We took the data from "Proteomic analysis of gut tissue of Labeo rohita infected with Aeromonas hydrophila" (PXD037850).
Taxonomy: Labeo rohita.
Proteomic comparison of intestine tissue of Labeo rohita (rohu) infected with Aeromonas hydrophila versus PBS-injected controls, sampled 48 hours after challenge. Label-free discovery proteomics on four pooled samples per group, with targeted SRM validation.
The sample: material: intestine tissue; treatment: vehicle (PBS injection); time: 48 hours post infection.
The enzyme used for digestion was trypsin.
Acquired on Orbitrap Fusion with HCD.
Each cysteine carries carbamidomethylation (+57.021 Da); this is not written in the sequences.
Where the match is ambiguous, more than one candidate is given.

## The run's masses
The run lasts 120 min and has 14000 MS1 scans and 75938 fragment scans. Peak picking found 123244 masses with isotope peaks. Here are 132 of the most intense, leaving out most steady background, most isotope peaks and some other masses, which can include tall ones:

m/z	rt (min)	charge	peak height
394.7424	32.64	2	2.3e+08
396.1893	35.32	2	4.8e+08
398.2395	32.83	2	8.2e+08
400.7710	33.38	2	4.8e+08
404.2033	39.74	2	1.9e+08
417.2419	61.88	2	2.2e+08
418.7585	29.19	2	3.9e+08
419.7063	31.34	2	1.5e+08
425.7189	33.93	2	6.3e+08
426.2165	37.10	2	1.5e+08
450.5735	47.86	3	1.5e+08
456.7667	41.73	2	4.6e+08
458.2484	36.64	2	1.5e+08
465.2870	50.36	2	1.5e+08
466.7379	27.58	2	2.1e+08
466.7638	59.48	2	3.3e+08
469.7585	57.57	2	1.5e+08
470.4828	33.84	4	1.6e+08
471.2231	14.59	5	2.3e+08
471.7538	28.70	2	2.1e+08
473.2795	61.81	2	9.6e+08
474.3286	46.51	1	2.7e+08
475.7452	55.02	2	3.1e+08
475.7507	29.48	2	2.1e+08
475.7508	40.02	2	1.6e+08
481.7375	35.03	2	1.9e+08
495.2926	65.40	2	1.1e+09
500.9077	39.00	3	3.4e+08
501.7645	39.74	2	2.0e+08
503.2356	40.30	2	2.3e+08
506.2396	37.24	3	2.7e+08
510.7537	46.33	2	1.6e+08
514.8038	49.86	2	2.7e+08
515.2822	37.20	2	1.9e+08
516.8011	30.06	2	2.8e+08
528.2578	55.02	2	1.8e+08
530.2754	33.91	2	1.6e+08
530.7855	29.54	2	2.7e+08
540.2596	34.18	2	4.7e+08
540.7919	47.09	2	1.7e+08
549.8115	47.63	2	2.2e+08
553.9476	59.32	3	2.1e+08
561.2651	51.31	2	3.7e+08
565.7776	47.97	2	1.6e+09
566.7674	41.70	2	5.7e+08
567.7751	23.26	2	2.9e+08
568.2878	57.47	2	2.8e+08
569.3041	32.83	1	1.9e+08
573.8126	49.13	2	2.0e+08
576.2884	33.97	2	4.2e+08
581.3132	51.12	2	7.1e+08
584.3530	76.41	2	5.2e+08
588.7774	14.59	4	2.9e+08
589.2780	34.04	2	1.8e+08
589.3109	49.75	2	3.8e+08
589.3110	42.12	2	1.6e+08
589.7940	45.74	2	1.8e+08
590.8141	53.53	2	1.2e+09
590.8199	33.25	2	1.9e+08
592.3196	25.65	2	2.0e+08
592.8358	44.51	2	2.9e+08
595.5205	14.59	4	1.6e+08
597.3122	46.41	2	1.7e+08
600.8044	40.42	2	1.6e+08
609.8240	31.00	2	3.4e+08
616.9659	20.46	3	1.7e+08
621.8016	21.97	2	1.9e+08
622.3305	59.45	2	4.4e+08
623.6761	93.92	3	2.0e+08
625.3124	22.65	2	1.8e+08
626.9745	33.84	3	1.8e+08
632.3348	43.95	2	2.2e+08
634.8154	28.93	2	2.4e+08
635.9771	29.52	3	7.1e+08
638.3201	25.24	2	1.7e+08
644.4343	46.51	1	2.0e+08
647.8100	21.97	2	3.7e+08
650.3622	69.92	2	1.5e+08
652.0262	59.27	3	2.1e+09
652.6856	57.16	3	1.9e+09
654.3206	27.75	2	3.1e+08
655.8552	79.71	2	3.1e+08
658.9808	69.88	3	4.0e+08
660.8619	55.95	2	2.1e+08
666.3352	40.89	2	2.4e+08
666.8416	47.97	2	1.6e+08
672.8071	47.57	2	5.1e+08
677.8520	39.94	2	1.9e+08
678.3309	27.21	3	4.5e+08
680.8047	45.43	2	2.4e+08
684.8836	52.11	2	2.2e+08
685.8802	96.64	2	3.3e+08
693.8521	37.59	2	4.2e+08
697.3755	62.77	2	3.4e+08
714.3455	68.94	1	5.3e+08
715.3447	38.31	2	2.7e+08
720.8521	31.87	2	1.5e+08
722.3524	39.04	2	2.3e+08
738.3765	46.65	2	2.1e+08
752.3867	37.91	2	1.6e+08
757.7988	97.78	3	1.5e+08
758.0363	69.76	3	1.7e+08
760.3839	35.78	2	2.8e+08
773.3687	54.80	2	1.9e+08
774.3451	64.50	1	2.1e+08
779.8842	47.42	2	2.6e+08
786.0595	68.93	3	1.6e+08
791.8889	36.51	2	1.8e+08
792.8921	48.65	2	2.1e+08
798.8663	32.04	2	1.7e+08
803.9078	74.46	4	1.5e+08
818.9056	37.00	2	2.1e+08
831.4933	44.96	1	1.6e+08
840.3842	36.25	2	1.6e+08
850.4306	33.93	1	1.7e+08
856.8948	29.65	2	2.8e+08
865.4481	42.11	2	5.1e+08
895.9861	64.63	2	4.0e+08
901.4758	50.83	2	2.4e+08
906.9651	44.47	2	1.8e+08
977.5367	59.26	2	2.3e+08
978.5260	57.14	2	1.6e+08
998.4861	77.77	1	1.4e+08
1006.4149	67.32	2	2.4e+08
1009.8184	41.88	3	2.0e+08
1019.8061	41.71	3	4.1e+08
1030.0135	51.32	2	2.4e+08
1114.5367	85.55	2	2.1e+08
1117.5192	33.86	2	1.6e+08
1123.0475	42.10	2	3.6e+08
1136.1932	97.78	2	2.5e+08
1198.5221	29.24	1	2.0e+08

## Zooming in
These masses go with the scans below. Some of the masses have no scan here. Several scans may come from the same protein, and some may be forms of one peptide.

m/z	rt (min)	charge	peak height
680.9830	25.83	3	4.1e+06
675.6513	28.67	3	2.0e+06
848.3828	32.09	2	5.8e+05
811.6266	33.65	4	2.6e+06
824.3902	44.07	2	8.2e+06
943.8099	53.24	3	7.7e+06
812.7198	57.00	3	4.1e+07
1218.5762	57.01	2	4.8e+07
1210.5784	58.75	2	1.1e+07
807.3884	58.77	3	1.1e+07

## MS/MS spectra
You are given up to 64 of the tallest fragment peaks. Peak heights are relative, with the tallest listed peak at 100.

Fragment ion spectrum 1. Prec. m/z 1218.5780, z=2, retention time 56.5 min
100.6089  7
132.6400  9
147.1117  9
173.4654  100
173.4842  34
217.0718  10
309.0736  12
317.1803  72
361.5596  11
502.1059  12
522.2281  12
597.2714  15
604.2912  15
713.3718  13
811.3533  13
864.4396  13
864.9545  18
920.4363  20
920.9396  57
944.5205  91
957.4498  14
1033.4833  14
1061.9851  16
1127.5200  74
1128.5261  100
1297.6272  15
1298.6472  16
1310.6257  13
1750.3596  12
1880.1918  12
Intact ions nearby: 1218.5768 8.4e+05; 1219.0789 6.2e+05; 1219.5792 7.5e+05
Proposed sequence: GEQGPAGPP[Oxidation]GFQGLP[Oxidation]GPQGATGEP[Oxidation]GK
Probability: 0.35
Other possibilities: none of these (0.65)
Source protein: Collagen alpha-1(I) chain (H4Q32_010349, A0ABQ8MUG8), if the peptide is right
Peak annotations: 147.1117 -> y1 | 317.1803 -> y3 | 522.2281 -> b6-H2O | 597.2714 -> b7 | 604.2912 -> y6 | 920.4363 -> y19++ | 957.4498 -> y10 | 1127.5200 -> y12 | 1128.5261 -> y12 13C | 1297.6272 -> y14

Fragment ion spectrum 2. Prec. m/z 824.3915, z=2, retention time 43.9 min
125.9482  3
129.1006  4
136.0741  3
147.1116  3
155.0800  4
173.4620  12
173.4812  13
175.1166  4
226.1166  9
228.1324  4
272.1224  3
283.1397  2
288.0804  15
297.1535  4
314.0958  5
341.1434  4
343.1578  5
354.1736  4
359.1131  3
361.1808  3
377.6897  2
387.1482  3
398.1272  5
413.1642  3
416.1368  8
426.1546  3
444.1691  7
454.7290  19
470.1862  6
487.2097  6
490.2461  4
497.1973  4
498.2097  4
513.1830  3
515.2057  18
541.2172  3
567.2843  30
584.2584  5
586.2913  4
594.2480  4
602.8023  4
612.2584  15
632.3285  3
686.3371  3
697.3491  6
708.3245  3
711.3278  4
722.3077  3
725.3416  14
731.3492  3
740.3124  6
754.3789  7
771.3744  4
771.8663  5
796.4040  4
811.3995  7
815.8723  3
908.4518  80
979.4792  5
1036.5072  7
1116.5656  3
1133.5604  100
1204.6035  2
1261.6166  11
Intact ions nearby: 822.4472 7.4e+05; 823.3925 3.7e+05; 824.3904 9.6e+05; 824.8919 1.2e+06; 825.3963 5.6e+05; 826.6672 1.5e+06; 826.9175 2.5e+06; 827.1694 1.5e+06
Proposed sequence: DGDVGAPGAPGPAGPAGER
Probability: 0.99
Source protein: Collagen alpha-1(I) chain (H4Q32_010349, A0ABQ8MUG8)
Peak annotations: 155.0800 -> int. PG | 175.1166 -> y1 | 226.1166 -> int. GAP | 228.1324 -> int. VGA | 272.1224 -> int. GDV | 283.1397 -> int. GAPG | 288.0804 -> b3 | 297.1535 -> int. APGA | 343.1578 -> int. DVGA | 361.1808 -> y3 | 387.1482 -> b4 | 426.1546 -> b5-H2O | 444.1691 -> b5 | 454.7290 -> y10++ | 487.2097 -> a6 | 490.2461 -> y11++ | 497.1973 -> b6-H2O | 515.2057 -> b6 | 567.2843 -> y13++ | 586.2913 -> y6 | 594.2480 -> b7-H2O | 602.8023 -> y14++ | 612.2584 -> b7 | 722.3077 -> b9-H2O | 740.3124 -> b9 | 754.3789 -> y8 | 811.3995 -> y9 | 815.8723 -> precursor-NH3++ | 908.4518 -> y10 | 979.4792 -> y11 | 1036.5072 -> y12 | 1133.5604 -> y13 | 1204.6035 -> y14 | 1261.6166 -> y15

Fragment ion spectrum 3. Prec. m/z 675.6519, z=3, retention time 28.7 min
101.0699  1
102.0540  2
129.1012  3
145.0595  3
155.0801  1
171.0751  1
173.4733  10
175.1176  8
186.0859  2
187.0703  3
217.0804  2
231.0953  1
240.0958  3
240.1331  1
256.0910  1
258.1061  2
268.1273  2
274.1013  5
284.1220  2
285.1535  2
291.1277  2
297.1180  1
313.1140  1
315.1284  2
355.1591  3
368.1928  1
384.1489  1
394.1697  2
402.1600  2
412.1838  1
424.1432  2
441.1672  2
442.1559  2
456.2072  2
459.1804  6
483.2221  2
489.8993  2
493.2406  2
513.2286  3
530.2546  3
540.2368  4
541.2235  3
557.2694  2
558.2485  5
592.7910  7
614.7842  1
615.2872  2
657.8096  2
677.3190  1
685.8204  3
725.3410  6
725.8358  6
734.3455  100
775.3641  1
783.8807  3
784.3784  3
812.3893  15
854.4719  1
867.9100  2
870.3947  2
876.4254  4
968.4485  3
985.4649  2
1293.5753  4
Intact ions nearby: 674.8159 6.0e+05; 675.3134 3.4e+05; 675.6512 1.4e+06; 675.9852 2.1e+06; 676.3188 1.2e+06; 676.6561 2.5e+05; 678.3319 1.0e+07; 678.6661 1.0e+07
Proposed sequence: SGEQGVPGEAGAP[Oxidation]GPAGSRGDR
Probability: 0.35
Other possibilities: none of these (0.65)
Source protein: Collagen alpha-1(I) chain (H4Q32_010349, A0ABQ8MUG8), if the peptide is right
Peak annotations: 101.0699 -> immonium Q | 102.0540 -> immonium E | 145.0595 -> b2 | 155.0801 -> int. PG | 171.0751 -> int. P[Oxidation]G | 175.1176 -> y1 | 186.0859 -> int. QG | 187.0703 -> int. GE | 240.0958 -> int. EQ-H2O | 256.0910 -> b3-H2O | 258.1061 -> int. EQ | 268.1273 -> int. P[Oxidation]GP | 274.1013 -> b3 | 284.1220 -> int. PGE | 285.1535 -> int. QGV | 297.1180 -> int. GEQ-H2O | 315.1284 -> int. GEQ | 355.1591 -> int. PGEA | 384.1489 -> b4-H2O | 402.1600 -> b4 | 441.1672 -> b5-H2O | 442.1559 -> b5-NH3 | 459.1804 -> b5 | 493.2406 -> y10++ | 530.2546 -> a6 | 540.2368 -> b6-H2O | 541.2235 -> b6-NH3 | 557.2694 -> y12++ | 558.2485 -> b6 | 592.7910 -> y13++ | 685.8204 -> y15++ | 725.3410 -> y16-H2O++ | 725.8358 -> y16-NH3++ | 734.3455 -> y16++ | 775.3641 -> y17-NH3++ | 783.8807 -> y17++ | 784.3784 -> y17++ 13C | 812.3893 -> y18++ | 867.9100 -> y19-NH3++ | 876.4254 -> y19++ | 968.4485 -> y10-NH3

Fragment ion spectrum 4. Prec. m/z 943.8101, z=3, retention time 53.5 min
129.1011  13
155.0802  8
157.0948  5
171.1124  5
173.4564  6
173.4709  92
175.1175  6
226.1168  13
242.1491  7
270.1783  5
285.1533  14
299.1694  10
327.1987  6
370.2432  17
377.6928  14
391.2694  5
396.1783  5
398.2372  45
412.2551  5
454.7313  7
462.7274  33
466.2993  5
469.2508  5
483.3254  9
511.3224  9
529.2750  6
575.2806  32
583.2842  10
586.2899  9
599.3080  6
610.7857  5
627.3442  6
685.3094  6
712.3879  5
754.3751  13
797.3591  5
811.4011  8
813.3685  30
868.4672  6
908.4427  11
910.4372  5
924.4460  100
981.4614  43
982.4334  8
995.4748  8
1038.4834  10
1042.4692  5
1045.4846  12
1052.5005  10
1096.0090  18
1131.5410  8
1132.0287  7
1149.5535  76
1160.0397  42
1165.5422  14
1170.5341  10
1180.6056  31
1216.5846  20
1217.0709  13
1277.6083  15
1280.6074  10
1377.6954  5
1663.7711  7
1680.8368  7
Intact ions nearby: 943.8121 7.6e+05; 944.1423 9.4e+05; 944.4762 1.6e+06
Compared with scan 2, the neutral mass is about 1181.64 Da heavier. The peaks in common include that scan's y1, y6, y8 and y9.
Proposed sequence: GVIGAIGATGAP[Oxidation]GKDGDVGAPGAP[Oxidation]GPAGPAGER
Probability: 0.70
Other possibilities: none of these (0.30)
Source protein: Collagen alpha-1(I) chain (H4Q32_010349, A0ABQ8MUG8), if the peptide is right
Peak annotations: 129.1011 -> a2 | 155.0802 -> int. PG | 157.0948 -> b2 | 171.1124 -> int. IG | 175.1175 -> y1 | 226.1168 -> int. GAP | 242.1491 -> int. IGA | 270.1783 -> b3 | 299.1694 -> int. P[Oxidation]GK | 327.1987 -> b4 | 370.2432 -> a5 | 377.6928 -> y8++ | 398.2372 -> b5 | 462.7274 -> y10++ | 483.3254 -> a6 | 511.3224 -> b6 | 529.2750 -> y5 | 575.2806 -> y13++ | 586.2899 -> y6 | 754.3751 -> y8 | 811.4011 -> y9 | 868.4672 -> b11 | 924.4460 -> y10 | 981.4614 -> y22++ | 995.4748 -> y11 | 1045.4846 -> y24++ | 1052.5005 -> y12 | 1096.0090 -> y25++ | 1131.5410 -> y26++ | 1149.5535 -> y13 | 1160.0397 -> y27++ | 1216.5846 -> y28++ | 1277.6083 -> y15 | 1280.6074 -> y30++ | 1377.6954 -> y32-H2O++ | 1663.7711 -> y19 | 1680.8368 -> b20

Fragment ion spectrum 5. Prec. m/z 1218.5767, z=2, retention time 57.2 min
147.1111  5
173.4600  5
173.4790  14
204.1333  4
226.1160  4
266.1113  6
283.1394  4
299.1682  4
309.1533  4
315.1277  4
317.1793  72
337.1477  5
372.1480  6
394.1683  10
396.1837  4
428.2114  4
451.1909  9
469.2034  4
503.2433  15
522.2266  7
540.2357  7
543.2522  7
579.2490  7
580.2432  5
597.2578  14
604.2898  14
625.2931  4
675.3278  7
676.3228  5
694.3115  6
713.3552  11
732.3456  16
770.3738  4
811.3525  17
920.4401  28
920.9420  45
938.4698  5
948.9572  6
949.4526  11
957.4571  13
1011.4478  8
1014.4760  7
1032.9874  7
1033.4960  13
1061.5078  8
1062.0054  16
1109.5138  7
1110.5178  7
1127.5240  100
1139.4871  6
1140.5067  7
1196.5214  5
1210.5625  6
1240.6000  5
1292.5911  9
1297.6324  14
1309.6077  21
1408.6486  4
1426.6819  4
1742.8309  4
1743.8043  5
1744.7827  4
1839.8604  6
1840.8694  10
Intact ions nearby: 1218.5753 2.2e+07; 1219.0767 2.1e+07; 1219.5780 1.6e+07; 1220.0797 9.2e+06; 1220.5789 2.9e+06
Proposed sequence: GEQGPAGPP[Oxidation]GFQGLP[Oxidation]GPQGATGEP[Oxidation]GK
Probability: 0.70
Other possibilities: none of these (0.30)
Source protein: Collagen alpha-1(I) chain (H4Q32_010349, A0ABQ8MUG8), if the peptide is right
Peak annotations: 147.1111 -> y1 | 204.1333 -> y2 | 226.1160 -> int. PQ | 283.1394 -> int. QGP | 299.1682 -> y3-H2O | 315.1277 -> b3 | 317.1793 -> y3 | 372.1480 -> b4 | 396.1837 -> int. P[Oxidation]GPQ | 428.2114 -> y4-H2O | 451.1909 -> b5-H2O | 469.2034 -> b5 | 503.2433 -> y5 | 522.2266 -> b6-H2O | 540.2357 -> b6 | 543.2522 -> int. PP[Oxidation]GFQ | 579.2490 -> b7-H2O | 597.2578 -> b7 | 604.2898 -> y6 | 675.3278 -> y7 | 694.3115 -> b8 | 713.3552 -> y15++ | 732.3456 -> y8 | 920.4401 -> y19++ | 920.9420 -> y19++ 13C | 948.9572 -> y20++ | 949.4526 -> y20++ 13C | 957.4571 -> y10 | 1011.4478 -> b11 | 1014.4760 -> y11 | 1032.9874 -> y22++ | 1033.4960 -> y22++ 13C | 1061.5078 -> y23++ | 1062.0054 -> y23++ 13C | 1109.5138 -> y12-H2O | 1110.5178 -> y12-H2O 13C | 1127.5240 -> y12 | 1196.5214 -> b13 | 1240.6000 -> y13 | 1292.5911 -> b14-NH3 | 1297.6324 -> y14 | 1309.6077 -> b14 | 1408.6486 -> y15-NH3 | 1742.8309 -> y18 | 1743.8043 -> b19-H2O | 1744.7827 -> b19-NH3 | 1839.8604 -> y19 | 1840.8694 -> y19 13C

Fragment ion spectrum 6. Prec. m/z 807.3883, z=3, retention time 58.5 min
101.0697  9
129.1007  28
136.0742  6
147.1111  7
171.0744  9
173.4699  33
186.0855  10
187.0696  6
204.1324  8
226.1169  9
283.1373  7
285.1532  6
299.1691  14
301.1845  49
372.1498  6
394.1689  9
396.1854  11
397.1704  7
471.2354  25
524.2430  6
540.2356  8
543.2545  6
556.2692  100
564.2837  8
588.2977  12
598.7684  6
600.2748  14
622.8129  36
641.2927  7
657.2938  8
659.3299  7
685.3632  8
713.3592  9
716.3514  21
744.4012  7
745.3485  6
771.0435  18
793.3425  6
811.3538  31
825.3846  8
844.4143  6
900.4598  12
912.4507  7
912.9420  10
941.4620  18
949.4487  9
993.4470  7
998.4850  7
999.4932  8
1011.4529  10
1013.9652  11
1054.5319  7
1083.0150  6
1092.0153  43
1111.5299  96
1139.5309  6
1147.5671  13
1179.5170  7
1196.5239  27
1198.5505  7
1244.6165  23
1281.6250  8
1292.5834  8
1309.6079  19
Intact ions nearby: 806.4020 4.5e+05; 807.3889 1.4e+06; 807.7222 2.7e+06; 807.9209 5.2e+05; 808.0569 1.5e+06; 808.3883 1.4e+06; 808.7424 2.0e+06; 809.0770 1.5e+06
Proposed sequence: GEQGPAGPP[Oxidation]GFQGLP[Oxidation]GPQGATGEPGK
Probability: 0.70
Other possibilities: none of these (0.30)
Source protein: Collagen alpha-1(I) chain (H4Q32_010349, A0ABQ8MUG8), if the peptide is right
Peak annotations: 101.0697 -> immonium Q | 129.1007 -> y1-H2O | 147.1111 -> y1 | 171.0744 -> int. P[Oxidation]G | 186.0855 -> int. QG | 187.0696 -> b2 | 204.1324 -> y2 | 226.1169 -> int. PQ | 283.1373 -> int. QGP | 299.1691 -> int. QGL | 301.1845 -> y3 | 372.1498 -> b4 | 396.1854 -> int. P[Oxidation]GPQ | 471.2354 -> y10++ | 524.2430 -> int. P[Oxidation]GPQGA | 540.2356 -> b6 | 543.2545 -> int. PP[Oxidation]GFQ | 556.2692 -> y12++ | 588.2977 -> y6 | 600.2748 -> int. PP[Oxidation]GFQG | 659.3299 -> y7 | 716.3514 -> y8 | 844.4143 -> y9 | 912.4507 -> y19++ | 941.4620 -> y10 | 993.4470 -> b11-H2O | 998.4850 -> y11 | 999.4932 -> y11 13C | 1011.4529 -> b11 | 1111.5299 -> y12 | 1196.5239 -> b13 | 1281.6250 -> y14 | 1292.5834 -> b14-NH3 | 1309.6079 -> b14

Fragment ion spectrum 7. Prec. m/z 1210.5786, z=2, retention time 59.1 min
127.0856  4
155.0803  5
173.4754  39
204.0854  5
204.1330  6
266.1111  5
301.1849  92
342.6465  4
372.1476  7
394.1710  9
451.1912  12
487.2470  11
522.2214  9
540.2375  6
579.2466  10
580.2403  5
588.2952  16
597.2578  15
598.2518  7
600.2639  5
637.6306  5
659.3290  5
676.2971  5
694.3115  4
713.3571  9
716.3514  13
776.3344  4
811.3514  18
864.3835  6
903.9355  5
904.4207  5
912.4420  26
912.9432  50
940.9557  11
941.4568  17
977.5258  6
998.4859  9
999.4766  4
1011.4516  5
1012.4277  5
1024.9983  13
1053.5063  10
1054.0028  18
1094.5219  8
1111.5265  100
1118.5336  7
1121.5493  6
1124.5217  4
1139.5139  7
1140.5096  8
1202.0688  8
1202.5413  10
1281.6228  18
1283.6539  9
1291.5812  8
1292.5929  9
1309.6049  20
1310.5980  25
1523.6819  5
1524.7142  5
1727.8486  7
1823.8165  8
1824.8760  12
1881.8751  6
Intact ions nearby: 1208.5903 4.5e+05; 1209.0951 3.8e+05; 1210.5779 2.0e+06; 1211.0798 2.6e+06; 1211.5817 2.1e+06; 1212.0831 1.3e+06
Proposed sequence: GEQGPAGPP[Oxidation]GFQGLP[Oxidation]GPQGATGEPGK
Probability: 0.70
Other possibilities: none of these (0.30)
Source protein: Collagen alpha-1(I) chain (H4Q32_010349, A0ABQ8MUG8), if the peptide is right
Peak annotations: 127.0856 -> int. GP-CO | 155.0803 -> int. GP | 204.1330 -> y2 | 301.1849 -> y3 | 372.1476 -> b4 | 451.1912 -> b5-H2O | 487.2470 -> y5 | 522.2214 -> b6-H2O | 540.2375 -> b6 | 579.2466 -> b7-H2O | 588.2952 -> y6 | 597.2578 -> b7 | 659.3290 -> y7 | 676.2971 -> b8-H2O | 694.3115 -> b8 | 716.3514 -> y8 | 864.3835 -> b10 | 903.9355 -> y19-NH3++ | 912.4420 -> y19++ | 912.9432 -> y19++ 13C | 940.9557 -> y20++ | 941.4568 -> y10 | 998.4859 -> y11 | 1011.4516 -> b11 | 1024.9983 -> y22++ | 1053.5063 -> y23++ | 1054.0028 -> y23++ 13C | 1111.5265 -> y12 | 1139.5139 -> b12 | 1140.5096 -> b12 13C | 1202.0688 -> precursor-NH3++ | 1281.6228 -> y14 | 1291.5812 -> b14-H2O | 1292.5929 -> b14-NH3 | 1309.6049 -> b14 | 1310.5980 -> b14 13C

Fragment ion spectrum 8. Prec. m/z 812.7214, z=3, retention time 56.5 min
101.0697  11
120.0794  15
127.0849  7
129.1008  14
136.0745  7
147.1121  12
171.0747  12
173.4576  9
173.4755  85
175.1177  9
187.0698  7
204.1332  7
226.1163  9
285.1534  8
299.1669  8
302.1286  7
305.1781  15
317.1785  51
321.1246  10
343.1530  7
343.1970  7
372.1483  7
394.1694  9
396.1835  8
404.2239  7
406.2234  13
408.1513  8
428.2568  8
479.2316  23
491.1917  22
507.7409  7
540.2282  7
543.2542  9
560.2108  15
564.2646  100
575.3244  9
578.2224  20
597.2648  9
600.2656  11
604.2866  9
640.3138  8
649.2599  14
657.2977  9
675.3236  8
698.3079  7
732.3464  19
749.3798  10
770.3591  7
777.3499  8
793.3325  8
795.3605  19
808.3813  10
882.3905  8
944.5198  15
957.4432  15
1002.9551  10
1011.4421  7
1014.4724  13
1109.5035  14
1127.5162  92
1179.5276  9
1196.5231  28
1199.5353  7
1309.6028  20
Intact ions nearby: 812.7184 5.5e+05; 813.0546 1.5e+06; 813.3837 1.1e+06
Proposed sequence: GEQGPAGPP[Oxidation]GFQGLP[Oxidation]GPQGATGEP[Oxidation]GK
Probability: 0.70
Other possibilities: none of these (0.30)
Source protein: Collagen alpha-1(I) chain (H4Q32_010349, A0ABQ8MUG8), if the peptide is right
Peak annotations: 101.0697 -> immonium Q | 120.0794 -> immonium F | 129.1008 -> y1-H2O | 147.1121 -> y1 | 171.0747 -> int. P[Oxidation]G | 187.0698 -> b2 | 204.1332 -> y2 | 226.1163 -> int. PQ | 299.1669 -> y3-H2O | 317.1785 -> y3 | 372.1483 -> b4 | 396.1835 -> int. P[Oxidation]GPQ | 479.2316 -> y10++ | 507.7409 -> y11++ | 543.2542 -> int. PP[Oxidation]GFQ | 564.2646 -> y12++ | 604.2866 -> y6 | 640.3138 -> y14-H2O++ | 675.3236 -> y7 | 732.3464 -> y8 | 1011.4421 -> b11 | 1014.4724 -> y11 | 1109.5035 -> y12-H2O | 1127.5162 -> y12 | 1196.5231 -> b13 | 1309.6028 -> b14

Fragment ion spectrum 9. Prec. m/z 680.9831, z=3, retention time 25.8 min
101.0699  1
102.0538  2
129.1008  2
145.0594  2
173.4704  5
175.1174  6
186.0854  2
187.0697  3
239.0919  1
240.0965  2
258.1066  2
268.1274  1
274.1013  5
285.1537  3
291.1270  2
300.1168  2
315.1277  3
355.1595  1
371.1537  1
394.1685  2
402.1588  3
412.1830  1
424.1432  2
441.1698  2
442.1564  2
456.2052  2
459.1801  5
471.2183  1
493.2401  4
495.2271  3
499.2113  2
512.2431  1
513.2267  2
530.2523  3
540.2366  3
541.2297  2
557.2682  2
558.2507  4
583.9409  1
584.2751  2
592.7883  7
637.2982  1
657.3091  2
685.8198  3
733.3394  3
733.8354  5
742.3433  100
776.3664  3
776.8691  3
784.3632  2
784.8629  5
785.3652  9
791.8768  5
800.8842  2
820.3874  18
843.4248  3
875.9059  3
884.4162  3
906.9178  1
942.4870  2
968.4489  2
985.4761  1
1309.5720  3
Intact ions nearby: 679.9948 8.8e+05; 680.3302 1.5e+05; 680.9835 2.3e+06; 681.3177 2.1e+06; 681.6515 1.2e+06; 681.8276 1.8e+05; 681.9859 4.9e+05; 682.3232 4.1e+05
Proposed sequence: SGEQGVP[Oxidation]GEAGAP[Oxidation]GPAGSRGDR
Probability: 0.70
Other possibilities: none of these (0.30)
Source protein: Collagen alpha-1(I) chain (H4Q32_010349, A0ABQ8MUG8), if the peptide is right
Peak annotations: 101.0699 -> immonium Q | 102.0538 -> immonium E | 145.0594 -> b2 | 175.1174 -> y1 | 186.0854 -> int. QG | 187.0697 -> int. GE | 240.0965 -> int. EQ-H2O | 258.1066 -> int. EQ | 268.1274 -> int. P[Oxidation]GP | 274.1013 -> b3 | 285.1537 -> int. QGV | 300.1168 -> int. P[Oxidation]GE | 315.1277 -> int. GEQ | 371.1537 -> int. P[Oxidation]GEA | 402.1588 -> b4 | 441.1698 -> b5-H2O | 442.1564 -> b5-NH3 | 459.1801 -> b5 | 493.2401 -> y10++ | 499.2113 -> int. P[Oxidation]GEAGA | 530.2523 -> a6 | 540.2366 -> b6-H2O | 557.2682 -> y12++ | 558.2507 -> b6 | 584.2751 -> y13-NH3++ | 592.7883 -> y13++ | 657.3091 -> y14++ | 685.8198 -> y15++ | 733.3394 -> y16-H2O++ | 733.8354 -> y16-NH3++ | 742.3433 -> y16++ | 791.8768 -> y17++ | 820.3874 -> y18++ | 875.9059 -> y19-NH3++ | 884.4162 -> y19++ | 968.4489 -> y10-NH3 | 985.4761 -> y10

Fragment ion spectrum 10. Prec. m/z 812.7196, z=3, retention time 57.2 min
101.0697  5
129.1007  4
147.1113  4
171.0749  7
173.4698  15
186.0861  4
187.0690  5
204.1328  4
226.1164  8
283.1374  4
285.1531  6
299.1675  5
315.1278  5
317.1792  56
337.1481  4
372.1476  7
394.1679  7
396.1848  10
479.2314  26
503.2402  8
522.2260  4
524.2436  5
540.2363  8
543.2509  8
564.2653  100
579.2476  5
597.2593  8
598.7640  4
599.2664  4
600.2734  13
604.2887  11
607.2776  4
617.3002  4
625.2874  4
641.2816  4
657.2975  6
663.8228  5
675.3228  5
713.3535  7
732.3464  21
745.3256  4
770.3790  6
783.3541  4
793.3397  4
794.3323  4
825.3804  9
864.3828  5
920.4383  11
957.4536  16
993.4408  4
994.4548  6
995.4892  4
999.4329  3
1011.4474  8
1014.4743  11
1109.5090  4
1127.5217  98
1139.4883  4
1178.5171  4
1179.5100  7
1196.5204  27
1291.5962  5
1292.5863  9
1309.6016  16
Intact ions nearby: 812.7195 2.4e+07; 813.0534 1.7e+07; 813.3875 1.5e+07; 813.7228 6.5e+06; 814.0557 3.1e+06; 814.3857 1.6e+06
Proposed sequence: GEQGPAGPP[Oxidation]GFQGLP[Oxidation]GPQGATGEP[Oxidation]GK
Probability: 0.65
Other possibilities: none of these (0.35)
Source protein: Collagen alpha-1(I) chain (H4Q32_010349, A0ABQ8MUG8), if the peptide is right
Peak annotations: 101.0697 -> immonium Q | 129.1007 -> y1-H2O | 147.1113 -> y1 | 171.0749 -> int. P[Oxidation]G | 186.0861 -> int. QG | 187.0690 -> b2 | 204.1328 -> y2 | 226.1164 -> int. PQ | 283.1374 -> int. QGP | 299.1675 -> y3-H2O | 315.1278 -> b3 | 317.1792 -> y3 | 372.1476 -> b4 | 396.1848 -> int. P[Oxidation]GPQ | 479.2314 -> y10++ | 503.2402 -> y5 | 522.2260 -> b6-H2O | 524.2436 -> int. P[Oxidation]GPQGA | 540.2363 -> b6 | 543.2509 -> int. PP[Oxidation]GFQ | 564.2653 -> y12++ | 579.2476 -> b7-H2O | 597.2593 -> b7 | 600.2734 -> int. PP[Oxidation]GFQG | 604.2887 -> y6 | 675.3228 -> y7 | 732.3464 -> y8 | 864.3828 -> b10 | 920.4383 -> y19++ | 957.4536 -> y10 | 993.4408 -> b11-H2O | 1011.4474 -> b11 | 1014.4743 -> y11 | 1109.5090 -> y12-H2O | 1127.5217 -> y12 | 1178.5171 -> b13-H2O | 1196.5204 -> b13 | 1291.5962 -> b14-H2O | 1292.5863 -> b14-NH3 | 1309.6016 -> b14

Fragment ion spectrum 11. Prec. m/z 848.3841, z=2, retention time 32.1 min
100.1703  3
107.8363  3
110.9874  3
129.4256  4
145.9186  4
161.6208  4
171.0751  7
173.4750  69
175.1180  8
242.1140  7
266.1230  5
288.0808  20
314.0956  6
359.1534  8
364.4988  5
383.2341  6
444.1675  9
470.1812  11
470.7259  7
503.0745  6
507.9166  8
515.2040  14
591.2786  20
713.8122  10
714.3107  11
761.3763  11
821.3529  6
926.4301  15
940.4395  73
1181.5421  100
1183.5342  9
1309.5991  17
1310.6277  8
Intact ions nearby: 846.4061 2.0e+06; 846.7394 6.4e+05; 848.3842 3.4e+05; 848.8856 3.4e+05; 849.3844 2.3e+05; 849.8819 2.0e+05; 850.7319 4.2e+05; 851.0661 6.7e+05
Proposed sequence: DGDVGAP[Oxidation]GAP[Oxidation]GP[Oxidation]AGPAGER
Probability: 0.20
Other possibilities: DGDVGAP[Oxidation]GAP[Oxidation]GPAGP[Oxidation]AGER (0.20); none of these (0.60)
The doubt is over which residue is modified.
Source protein: Collagen alpha-1(I) chain (H4Q32_010349, A0ABQ8MUG8), if the peptide is right
Peak annotations for the leading candidate: 171.0751 -> int. P[Oxidation]G | 175.1180 -> y1 | 288.0808 -> b3 | 444.1675 -> b5 | 470.7259 -> y10++ | 515.2040 -> b6 | 591.2786 -> y13++ | 940.4395 -> y10 | 1181.5421 -> y13 | 1309.5991 -> y15

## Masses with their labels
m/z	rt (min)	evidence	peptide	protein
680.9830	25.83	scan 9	SGEQGVP[Oxidation]GEAGAP[Oxidation]GPAGSRGDR (uncertain)	Collagen alpha-1(I) chain (A0ABQ8MUG8), if the peptide is right
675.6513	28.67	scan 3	SGEQGVPGEAGAP[Oxidation]GPAGSRGDR (only a guess)	Collagen alpha-1(I) chain (A0ABQ8MUG8), if the peptide is right
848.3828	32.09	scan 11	DGDVGAP[Oxidation]GAP[Oxidation]GP[Oxidation]AGPAGER (only a guess)	Collagen alpha-1(I) chain (A0ABQ8MUG8), if the peptide is right
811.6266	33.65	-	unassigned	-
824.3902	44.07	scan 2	DGDVGAPGAPGPAGPAGER	Collagen alpha-1(I) chain (A0ABQ8MUG8)
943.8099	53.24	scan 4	GVIGAIGATGAP[Oxidation]GKDGDVGAPGAP[Oxidation]GPAGPAGER (uncertain)	Collagen alpha-1(I) chain (A0ABQ8MUG8), if the peptide is right
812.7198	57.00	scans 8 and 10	GEQGPAGPP[Oxidation]GFQGLP[Oxidation]GPQGATGEP[Oxidation]GK (uncertain)	Collagen alpha-1(I) chain (A0ABQ8MUG8), if the peptide is right
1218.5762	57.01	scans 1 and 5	GEQGPAGPP[Oxidation]GFQGLP[Oxidation]GPQGATGEP[Oxidation]GK (uncertain)	Collagen alpha-1(I) chain (A0ABQ8MUG8), if the peptide is right
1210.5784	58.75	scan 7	GEQGPAGPP[Oxidation]GFQGLP[Oxidation]GPQGATGEPGK (uncertain)	Collagen alpha-1(I) chain (A0ABQ8MUG8), if the peptide is right
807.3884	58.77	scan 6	GEQGPAGPP[Oxidation]GFQGLP[Oxidation]GPQGATGEPGK (uncertain)	Collagen alpha-1(I) chain (A0ABQ8MUG8), if the peptide is right